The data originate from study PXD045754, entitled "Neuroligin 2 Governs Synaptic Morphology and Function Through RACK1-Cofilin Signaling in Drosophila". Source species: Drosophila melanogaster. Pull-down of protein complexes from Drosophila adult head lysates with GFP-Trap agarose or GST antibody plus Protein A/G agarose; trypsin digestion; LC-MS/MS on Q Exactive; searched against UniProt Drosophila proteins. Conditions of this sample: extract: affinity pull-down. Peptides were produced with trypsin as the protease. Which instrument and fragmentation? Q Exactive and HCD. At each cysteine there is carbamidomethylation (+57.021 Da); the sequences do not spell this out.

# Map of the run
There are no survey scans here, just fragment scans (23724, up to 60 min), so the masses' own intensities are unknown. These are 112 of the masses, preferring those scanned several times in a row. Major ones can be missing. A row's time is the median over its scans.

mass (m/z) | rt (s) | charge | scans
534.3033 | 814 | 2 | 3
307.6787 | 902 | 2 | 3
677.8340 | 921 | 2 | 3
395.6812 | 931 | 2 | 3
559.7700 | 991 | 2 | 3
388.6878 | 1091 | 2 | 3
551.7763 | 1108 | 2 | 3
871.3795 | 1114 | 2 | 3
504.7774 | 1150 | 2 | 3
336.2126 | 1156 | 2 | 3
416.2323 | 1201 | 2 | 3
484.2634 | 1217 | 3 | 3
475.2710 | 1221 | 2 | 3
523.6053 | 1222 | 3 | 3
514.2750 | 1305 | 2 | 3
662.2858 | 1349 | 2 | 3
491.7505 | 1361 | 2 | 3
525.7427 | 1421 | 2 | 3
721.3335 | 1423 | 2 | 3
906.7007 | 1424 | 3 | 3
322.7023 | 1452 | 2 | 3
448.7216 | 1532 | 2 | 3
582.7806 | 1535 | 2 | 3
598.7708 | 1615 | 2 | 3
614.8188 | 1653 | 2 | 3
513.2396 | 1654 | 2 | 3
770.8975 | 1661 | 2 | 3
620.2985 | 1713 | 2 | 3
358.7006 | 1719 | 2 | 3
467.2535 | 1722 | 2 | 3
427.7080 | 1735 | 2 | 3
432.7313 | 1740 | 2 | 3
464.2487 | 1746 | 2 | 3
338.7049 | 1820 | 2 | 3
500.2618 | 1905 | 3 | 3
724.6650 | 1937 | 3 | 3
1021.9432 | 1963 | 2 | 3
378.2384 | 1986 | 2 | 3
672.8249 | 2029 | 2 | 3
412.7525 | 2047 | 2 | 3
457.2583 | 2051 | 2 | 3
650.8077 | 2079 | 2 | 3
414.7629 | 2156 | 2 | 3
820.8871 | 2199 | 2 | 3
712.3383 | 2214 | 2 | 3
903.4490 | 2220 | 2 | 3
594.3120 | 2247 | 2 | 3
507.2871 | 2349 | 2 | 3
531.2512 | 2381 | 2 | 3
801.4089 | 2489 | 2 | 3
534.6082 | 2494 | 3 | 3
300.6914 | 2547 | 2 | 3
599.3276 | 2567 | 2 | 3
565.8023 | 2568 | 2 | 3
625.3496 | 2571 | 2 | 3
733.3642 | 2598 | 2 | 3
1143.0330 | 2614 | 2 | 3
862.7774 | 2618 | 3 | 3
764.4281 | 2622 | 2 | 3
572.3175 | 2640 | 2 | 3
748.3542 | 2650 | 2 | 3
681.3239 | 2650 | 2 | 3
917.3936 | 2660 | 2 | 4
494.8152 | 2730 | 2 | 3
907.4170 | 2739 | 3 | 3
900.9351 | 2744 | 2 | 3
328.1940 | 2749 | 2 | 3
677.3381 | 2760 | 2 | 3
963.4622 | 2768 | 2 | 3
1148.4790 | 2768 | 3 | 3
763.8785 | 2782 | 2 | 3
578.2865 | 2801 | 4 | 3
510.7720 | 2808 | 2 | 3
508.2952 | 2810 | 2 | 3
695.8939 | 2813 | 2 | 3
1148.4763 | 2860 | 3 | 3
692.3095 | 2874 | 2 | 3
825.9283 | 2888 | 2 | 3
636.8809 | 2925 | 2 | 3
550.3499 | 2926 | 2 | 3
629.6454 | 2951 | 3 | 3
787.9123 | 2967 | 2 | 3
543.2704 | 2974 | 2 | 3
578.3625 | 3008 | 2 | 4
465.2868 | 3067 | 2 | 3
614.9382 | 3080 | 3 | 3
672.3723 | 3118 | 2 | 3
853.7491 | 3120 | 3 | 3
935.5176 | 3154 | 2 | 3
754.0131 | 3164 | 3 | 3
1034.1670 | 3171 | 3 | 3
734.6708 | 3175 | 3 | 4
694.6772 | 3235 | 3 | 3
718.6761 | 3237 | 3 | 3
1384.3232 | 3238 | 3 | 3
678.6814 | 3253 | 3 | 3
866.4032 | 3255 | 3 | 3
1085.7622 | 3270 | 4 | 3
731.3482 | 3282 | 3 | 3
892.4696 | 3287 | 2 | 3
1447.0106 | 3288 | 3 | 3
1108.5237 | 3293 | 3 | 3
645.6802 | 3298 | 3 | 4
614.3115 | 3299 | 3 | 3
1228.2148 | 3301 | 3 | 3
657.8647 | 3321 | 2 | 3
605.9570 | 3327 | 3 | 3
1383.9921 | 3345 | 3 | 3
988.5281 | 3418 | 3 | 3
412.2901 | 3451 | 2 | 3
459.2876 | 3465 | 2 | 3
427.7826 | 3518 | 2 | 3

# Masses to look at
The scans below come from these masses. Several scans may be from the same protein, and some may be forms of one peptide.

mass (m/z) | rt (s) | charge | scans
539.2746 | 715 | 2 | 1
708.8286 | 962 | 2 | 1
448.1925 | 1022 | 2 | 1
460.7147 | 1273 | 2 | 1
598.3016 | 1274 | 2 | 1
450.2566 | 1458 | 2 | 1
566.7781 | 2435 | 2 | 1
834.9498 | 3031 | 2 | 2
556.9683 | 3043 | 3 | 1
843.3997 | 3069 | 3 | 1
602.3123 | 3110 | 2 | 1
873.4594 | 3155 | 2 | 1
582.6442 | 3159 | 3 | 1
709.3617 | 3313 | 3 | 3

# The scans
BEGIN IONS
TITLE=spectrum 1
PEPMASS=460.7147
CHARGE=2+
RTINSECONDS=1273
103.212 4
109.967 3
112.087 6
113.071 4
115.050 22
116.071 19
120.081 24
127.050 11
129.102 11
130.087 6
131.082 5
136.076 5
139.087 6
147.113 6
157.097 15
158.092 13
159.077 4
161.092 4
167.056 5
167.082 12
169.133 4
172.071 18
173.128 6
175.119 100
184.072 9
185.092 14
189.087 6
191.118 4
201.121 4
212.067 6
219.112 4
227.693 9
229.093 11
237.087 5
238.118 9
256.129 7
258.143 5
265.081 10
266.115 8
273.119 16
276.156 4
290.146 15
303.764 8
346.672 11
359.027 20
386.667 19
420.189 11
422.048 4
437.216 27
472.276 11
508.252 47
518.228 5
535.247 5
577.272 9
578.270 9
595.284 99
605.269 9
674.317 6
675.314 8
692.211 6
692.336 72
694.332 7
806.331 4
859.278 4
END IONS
Candidate peptides:
1. GGNPSAFDR (high, 99%)
Interpreted peaks: imm(R-17) (112.087), b2 (115.050), imm(F) (120.081), internal SA-28 (131.082), internal PS-28 (157.097), y1-17 (158.092), internal SA (159.077), internal PS-18 (167.082), internal GN (172.071), y1 (175.119), internal PS (185.092), internal AF-28 (191.118), b3-17 (212.067), internal AF (219.112), b3 (229.093), internal PSA-18 (238.118), internal PSA (256.129), y2-17 (273.119), y2 (290.146), y6^2 (346.672), y3-17 (420.189), y3 (437.216), y4 (508.252), internal PSAFD (518.228), y5-18 (577.272), y5 (595.284), y6-17 (675.314), y6 (692.336)

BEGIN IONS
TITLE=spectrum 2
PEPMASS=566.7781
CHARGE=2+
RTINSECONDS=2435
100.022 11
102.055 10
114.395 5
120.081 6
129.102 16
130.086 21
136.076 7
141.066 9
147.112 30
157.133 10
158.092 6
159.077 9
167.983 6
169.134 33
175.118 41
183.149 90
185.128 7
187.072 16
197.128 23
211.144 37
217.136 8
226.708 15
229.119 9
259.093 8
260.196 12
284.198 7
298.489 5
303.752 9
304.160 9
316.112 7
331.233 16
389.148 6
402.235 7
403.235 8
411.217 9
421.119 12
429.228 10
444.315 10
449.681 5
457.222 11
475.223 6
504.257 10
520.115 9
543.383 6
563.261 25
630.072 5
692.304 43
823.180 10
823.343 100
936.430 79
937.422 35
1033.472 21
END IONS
Candidate peptides:
1. VPLMECVER (high, 99%)
Interpreted peaks: imm(E) (102.055), y1-17 (158.092), a2 (169.134), y1 (175.118), internal PL-28 (183.149), b2 (197.128), internal PL (211.144), internal VE (229.119), y2 (304.160), internal ECV (389.148), y3 (403.235), internal MEC (421.119), y4 (563.261), y5 (692.304), y6 (823.343), y7 (936.430), y8 (1033.472)

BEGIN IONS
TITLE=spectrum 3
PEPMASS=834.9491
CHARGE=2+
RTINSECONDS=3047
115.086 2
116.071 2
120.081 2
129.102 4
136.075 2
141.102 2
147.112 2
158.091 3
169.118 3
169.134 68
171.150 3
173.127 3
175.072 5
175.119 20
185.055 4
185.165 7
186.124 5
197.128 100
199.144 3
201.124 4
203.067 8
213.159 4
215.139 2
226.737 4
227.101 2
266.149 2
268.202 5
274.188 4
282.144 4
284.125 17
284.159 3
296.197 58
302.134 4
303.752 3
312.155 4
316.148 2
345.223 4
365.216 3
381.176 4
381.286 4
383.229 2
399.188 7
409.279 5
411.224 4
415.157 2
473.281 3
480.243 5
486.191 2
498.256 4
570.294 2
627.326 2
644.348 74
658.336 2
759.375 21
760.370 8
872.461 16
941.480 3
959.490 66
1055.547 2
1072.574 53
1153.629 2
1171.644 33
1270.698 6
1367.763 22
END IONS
Candidate peptides:
1. DSVPVVISLDGNQAVR (high, 99%)
Interpreted peaks: y1-17 (158.091), internal VP-28 (169.134), internal VV-28 (171.150), internal IS-28 (173.127), a2 (175.072), y1 (175.119), b2-18 (185.055), internal VI-28 (185.165), internal VP (197.128), internal VV (199.144), internal IS (201.124), b2 (203.067), internal VI (213.159), internal SVP-18 (266.149), y2 (274.188), b3-18 (284.125), internal SVP (284.159), internal VPV (296.197), b3 (302.134), internal SLD (316.148), y3 (345.223), b4-18 (381.176), internal SVPV (383.229), b4 (399.188), internal PVVI (409.279), internal DGNQ (415.157), y4 (473.281), y9^2 (480.243), b5 (498.256), y5-17 (570.294), y6-17 (627.326), y6 (644.348), y7 (759.375), y8 (872.461), y9-18 (941.480), y9 (959.490), y10-17 (1055.547), y10 (1072.574), y11-18 (1153.629), y11 (1171.644), y13 (1367.763)

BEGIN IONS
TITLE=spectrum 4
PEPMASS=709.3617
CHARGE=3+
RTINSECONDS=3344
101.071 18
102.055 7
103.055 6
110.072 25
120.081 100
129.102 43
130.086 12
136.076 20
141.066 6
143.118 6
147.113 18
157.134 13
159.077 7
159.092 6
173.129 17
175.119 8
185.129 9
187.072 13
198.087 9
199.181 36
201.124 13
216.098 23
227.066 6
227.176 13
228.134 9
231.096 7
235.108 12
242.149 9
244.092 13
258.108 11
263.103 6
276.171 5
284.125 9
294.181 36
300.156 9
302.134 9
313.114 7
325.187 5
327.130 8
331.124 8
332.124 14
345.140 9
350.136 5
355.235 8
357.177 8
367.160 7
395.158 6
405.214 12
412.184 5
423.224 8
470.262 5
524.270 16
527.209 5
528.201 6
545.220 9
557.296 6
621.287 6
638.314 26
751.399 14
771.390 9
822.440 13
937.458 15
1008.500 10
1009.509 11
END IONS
Candidate peptides: no peptide assigned

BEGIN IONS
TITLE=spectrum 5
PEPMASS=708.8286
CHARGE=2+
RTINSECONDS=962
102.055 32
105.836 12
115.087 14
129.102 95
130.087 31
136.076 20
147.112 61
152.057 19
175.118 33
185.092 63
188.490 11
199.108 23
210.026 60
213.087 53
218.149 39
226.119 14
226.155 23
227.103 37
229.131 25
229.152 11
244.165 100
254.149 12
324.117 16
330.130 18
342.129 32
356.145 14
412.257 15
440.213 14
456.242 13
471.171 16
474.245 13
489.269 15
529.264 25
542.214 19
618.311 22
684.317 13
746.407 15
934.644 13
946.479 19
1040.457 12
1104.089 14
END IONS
Candidate peptides:
1. DPEEAEKEEAAAK (high, 99%)
Interpreted peaks: imm(E) (102.055), y1-18 (129.102), y1-17 (130.087), y1 (147.112), a2 (185.092), b2 (213.087), y2 (218.149), b3-18 (324.117), internal EEA (330.130), b3 (342.129), internal PEE (356.145), b4 (471.171), y5 (489.269), y10-18^2 (529.264), b5 (542.214), y6 (618.311), internal PEEAEK (684.317), y7 (746.407), y9 (946.479)

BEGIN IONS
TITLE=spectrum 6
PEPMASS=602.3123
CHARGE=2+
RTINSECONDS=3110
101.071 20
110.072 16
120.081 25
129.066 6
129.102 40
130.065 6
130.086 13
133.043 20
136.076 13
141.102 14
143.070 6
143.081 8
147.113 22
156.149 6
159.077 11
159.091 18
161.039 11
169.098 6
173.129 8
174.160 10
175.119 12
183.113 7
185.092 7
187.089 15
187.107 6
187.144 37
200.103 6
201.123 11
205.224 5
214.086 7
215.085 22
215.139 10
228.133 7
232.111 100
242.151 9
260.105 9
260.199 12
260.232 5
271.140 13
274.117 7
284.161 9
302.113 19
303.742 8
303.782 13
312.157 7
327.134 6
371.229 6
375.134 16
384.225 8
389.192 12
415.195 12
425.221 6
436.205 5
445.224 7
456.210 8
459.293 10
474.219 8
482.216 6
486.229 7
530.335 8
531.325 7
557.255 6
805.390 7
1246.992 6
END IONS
Candidate peptides:
1. CVDWLAAQIK (high, 99%)
Interpreted peaks: imm(Q) (101.071), y1-18 (129.102), y1-17 (130.086), a1 (133.043), y1 (147.113), imm(W) (159.091), a2 (232.111), b2 (260.105), y2 (260.199), internal AAQ (271.140), y3-17 (371.229), b3 (375.134), internal LAAQ (384.225), internal DWL (415.195), y4 (459.293), y5 (530.335)

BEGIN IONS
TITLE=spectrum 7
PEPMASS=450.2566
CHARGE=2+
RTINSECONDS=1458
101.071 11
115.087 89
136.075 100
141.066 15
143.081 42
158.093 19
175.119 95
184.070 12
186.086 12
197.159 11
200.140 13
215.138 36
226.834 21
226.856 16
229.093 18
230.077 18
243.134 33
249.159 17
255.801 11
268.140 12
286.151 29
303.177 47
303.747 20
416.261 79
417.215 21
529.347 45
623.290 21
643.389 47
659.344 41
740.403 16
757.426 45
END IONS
Candidate peptides:
1. AANNLIQR (high, 99%)
Interpreted peaks: imm(Q) (101.071), a2 (115.087), b2 (143.081), y1-17 (158.093), y1 (175.119), internal AN (186.086), internal NN (229.093), y2-17 (286.151), y2 (303.177), y3 (416.261), y4 (529.347), y5 (643.389), y6-17 (740.403), y6 (757.426)

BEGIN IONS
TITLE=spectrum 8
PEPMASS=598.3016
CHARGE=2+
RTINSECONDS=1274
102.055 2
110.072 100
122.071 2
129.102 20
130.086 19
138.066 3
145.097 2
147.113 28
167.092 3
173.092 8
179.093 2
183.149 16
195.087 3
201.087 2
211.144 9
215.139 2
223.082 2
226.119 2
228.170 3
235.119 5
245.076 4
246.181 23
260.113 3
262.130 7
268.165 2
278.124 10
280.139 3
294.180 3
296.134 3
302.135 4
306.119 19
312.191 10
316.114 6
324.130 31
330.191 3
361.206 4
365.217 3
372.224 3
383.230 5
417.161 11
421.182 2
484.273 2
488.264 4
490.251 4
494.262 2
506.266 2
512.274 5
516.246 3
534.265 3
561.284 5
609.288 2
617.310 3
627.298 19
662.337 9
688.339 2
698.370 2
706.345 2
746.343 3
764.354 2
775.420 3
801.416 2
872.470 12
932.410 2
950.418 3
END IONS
Candidate peptides:
1. EGHPITAEDVK (high, 99%)
Interpreted peaks: a1 (102.055), imm(H) (110.072), y1-18 (129.102), y1-17 (130.086), internal TA-28 (145.097), y1 (147.113), internal GH-28 (167.092), internal TA (173.092), internal PI-28 (183.149), internal GH (195.087), internal AE (201.087), internal PI (211.144), internal IT (215.139), y2-18 (228.170), internal HP (235.119), internal ED (245.076), y2 (246.181), internal PIT-18 (294.180), a3 (296.134), internal TAE (302.135), b3-18 (306.119), internal PIT (312.191), internal AED (316.114), b3 (324.130), y3 (361.206), internal PITA (383.230), internal TAED (417.161), b4 (421.182), y4 (490.251), internal PITAE (512.274), b10-18^2 (516.246), b5 (534.265), y5 (561.284), b6-18 (617.310), internal PITAED (627.298), y6 (662.337), b7-18 (688.339), b7 (706.345), y7 (775.420), y8 (872.470), b9-18 (932.410), b9 (950.418)

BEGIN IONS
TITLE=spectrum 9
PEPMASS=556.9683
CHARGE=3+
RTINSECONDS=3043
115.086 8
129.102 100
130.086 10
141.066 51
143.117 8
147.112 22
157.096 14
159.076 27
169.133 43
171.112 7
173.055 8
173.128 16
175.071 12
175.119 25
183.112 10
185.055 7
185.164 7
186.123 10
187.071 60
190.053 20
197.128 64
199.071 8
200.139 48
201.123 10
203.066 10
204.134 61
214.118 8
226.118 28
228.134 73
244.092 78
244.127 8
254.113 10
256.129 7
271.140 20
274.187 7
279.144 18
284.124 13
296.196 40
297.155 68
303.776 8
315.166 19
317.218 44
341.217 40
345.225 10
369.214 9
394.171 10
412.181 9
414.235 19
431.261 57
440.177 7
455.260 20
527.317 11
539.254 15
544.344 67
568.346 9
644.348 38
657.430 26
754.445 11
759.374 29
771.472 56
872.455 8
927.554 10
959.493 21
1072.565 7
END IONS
The same neutral mass as scan 3, in a different charge state and at about the same time. Shared peaks include that scan's y1, y2, y3, y6, y7, y8, y9 and y10.
Candidate peptides:
1. DSVPVVISLDGNQAVR (fairly high, 90%)
Interpreted peaks: a2 (175.071), y1 (175.119), b2-18 (185.055), b2 (203.066), y2 (274.187), b3-18 (284.124), y3 (345.225), y6 (644.348), y7 (759.374), y8 (872.455), y9 (959.493), y10 (1072.565)

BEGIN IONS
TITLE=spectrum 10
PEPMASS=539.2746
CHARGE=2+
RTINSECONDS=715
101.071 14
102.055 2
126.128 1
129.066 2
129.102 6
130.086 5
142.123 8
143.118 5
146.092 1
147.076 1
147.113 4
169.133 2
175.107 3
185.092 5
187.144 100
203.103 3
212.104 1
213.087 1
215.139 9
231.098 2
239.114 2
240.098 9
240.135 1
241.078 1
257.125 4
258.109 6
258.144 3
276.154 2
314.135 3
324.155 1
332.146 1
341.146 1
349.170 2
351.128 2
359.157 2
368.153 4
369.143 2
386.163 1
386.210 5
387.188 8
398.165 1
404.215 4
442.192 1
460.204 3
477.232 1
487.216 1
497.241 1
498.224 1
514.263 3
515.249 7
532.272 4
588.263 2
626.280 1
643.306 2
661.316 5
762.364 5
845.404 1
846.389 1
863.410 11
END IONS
Candidate peptides:
1. TITTEQQEK (high, 99%)
Interpreted peaks: imm(Q) (101.071), imm(E) (102.055), y1-18 (129.102), y1-17 (130.086), y1 (147.113), internal TT-28 (175.107), internal TT-18 (185.092), a2 (187.144), internal TT (203.103), internal TE-18 (213.087), b2 (215.139), internal TE (231.098), internal EQ-18 (240.098), internal QQ (257.125), internal EQ (258.109), y2-18 (258.144), y2 (276.154), internal TTE-18 (314.135), internal TTE (332.146), internal TEQ-18 (341.146), internal TEQ (359.157), y3-17 (387.188), y3 (404.215), internal TTEQ (460.204), internal TEQQ (487.216), y4-18 (514.263), y4-17 (515.249), y4 (532.272), y5-18 (643.306), y5 (661.316), y6 (762.364), y7-18 (845.404), y7-17 (846.389), y7 (863.410)

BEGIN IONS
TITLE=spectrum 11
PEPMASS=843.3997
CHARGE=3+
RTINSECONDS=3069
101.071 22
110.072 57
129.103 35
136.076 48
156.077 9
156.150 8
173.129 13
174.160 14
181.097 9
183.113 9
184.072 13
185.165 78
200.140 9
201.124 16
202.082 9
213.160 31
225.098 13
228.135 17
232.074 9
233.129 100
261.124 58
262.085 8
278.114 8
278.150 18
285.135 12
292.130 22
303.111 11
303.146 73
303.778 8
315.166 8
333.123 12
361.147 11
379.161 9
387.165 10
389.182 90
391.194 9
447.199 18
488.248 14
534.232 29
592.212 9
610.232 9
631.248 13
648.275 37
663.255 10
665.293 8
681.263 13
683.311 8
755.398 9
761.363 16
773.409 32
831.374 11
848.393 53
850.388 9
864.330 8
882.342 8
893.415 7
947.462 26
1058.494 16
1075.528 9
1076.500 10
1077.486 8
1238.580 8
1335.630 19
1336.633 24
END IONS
Candidate peptides: none found

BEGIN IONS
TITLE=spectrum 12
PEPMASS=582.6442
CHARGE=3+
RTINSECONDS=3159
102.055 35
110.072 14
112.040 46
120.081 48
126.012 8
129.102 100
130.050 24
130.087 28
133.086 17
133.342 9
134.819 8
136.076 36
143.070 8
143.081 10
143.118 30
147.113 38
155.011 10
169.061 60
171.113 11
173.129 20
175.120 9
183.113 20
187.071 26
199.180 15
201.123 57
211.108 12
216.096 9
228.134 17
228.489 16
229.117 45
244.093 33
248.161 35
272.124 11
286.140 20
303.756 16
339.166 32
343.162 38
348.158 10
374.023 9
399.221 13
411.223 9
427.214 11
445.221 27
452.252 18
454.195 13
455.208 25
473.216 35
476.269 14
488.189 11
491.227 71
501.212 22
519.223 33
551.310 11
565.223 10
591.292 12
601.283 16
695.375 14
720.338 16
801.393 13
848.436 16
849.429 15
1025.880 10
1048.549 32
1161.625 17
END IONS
Candidate peptides:
1. (+42.01)-SGGLDILSLKEDDITK (high, 99%)
Interpreted peaks: a1 (102.055), y1-18 (129.102), b1 (130.050), y1-17 (130.087), y1 (147.113), b2-18 (169.061), b2 (187.071), a3 (216.096), internal GGL (228.134), b3 (244.093), y2 (248.161), internal GLD (286.140), b4-18 (339.166), internal GGLD (343.162), internal GLDI (399.221), b5-18 (454.195), y4 (476.269), y5 (591.292), y12^2 (695.375), y6 (720.338), y7 (848.436), y9 (1048.549), y10 (1161.625)

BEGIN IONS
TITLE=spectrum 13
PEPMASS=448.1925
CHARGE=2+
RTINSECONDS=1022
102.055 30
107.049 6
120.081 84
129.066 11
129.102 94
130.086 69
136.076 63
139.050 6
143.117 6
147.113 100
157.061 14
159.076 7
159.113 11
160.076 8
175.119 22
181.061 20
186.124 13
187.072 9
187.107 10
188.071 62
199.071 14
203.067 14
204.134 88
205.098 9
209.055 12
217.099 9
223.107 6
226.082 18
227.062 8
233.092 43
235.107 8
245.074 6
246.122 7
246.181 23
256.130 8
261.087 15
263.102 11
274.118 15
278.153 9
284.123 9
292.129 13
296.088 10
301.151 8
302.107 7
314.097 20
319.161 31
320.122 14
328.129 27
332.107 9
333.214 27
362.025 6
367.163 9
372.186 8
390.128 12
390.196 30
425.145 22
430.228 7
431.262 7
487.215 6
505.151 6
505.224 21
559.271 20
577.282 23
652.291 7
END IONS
Candidate peptides:
1. ENFDADGK (high, 99%)
Interpreted peaks: a1 (102.055), imm(F) (120.081), y1-18 (129.102), y1-17 (130.086), y1 (147.113), y2-18 (186.124), y2-17 (187.107), y2 (204.134), b2-18 (226.082), b2-17 (227.062), y3-18 (301.151), y3 (319.161), y4-18 (372.186), y4 (390.196), y5-18 (487.215), y5 (505.224), y6 (652.291)

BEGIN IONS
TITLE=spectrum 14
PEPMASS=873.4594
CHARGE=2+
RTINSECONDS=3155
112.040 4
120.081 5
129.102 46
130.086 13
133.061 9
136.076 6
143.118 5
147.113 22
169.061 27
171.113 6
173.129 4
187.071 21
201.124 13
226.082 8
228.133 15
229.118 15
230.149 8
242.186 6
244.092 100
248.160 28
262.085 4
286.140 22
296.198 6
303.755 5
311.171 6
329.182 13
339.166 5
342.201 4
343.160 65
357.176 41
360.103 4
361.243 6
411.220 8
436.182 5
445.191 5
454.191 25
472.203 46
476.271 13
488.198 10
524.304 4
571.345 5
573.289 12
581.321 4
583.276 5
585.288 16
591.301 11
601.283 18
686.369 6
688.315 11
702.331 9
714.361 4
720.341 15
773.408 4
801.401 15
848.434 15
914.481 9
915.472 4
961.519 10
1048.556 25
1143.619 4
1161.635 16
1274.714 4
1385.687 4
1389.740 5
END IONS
The same neutral mass as scan 12, at another charge and at about the same time. Recurring here: scan 12's y1, y2, y4, y5, y6, y7, y9 and y10.
Candidate peptides:
1. (+42.01)-SGGLDILSLKEDDITK (high, 99%)
Interpreted peaks: y1-18 (129.102), y1-17 (130.086), internal GL-28 (143.118), y1 (147.113), b2-18 (169.061), internal GL (171.113), internal LS-28 (173.129), b2 (187.071), internal LS (201.124), b3-18 (226.082), internal GGL (228.133), internal LD (229.118), y2-18 (230.149), internal LK (242.186), b3 (244.092), y2 (248.160), internal GLD (286.140), a4 (329.182), b4-18 (339.166), internal LDI (342.201), internal GGLD (343.160), b4 (357.176), internal EDD (360.103), y3 (361.243), internal DDIT (445.191), b5-18 (454.191), b5 (472.203), y4 (476.271), internal KEDD (488.198), y5-18 (573.289), y10^2 (581.321), b6 (585.288), y5 (591.301), y12-18^2 (686.369), y6-18 (702.331), y6 (720.341), y7 (848.434), y8 (961.519), y9 (1048.556), y10-18 (1143.619), y10 (1161.635), y11 (1274.714), b13 (1385.687), y12 (1389.740)

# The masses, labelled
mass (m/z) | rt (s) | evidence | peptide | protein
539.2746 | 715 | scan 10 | TITTEQQEK | Pfk
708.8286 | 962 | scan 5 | DPEEAEKEEAAAK | sta
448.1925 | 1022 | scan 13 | ENFDADGK | Pfk
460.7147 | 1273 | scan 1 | GGNPSAFDR | Pfk
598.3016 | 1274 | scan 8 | EGHPITAEDVK | Pfk
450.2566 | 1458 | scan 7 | AANNLIQR | Pfk
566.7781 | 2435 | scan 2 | VPLMECVER | Pfk
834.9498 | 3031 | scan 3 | DSVPVVISLDGNQAVR | Pfk
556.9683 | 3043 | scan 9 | DSVPVVISLDGNQAVR | Pfk
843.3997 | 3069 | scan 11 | unassigned | -
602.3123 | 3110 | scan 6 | CVDWLAAQIK | Pfk
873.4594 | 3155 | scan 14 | (+42.01)-SGGLDILSLKEDDITK | sta
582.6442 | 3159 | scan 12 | (+42.01)-SGGLDILSLKEDDITK | sta
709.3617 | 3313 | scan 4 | unassigned | -

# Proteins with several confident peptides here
- Scans 1, 2, 3, 6, 7, 8, 9, 10 and 13: 8 peptides of ATP-dependent 6-phosphofructokinase (Pfk, P52034). These scans cover residues 103-110, 146-154, 272-282, 304-312, 332-356, 398-405 and 692-701 of its 788 residues.
- Scans 5, 12 and 14: 2 peptides of Small ribosomal subunit protein uS2 (sta, P38979). These scans cover residues 2-17 and 206-218 of its 270 residues.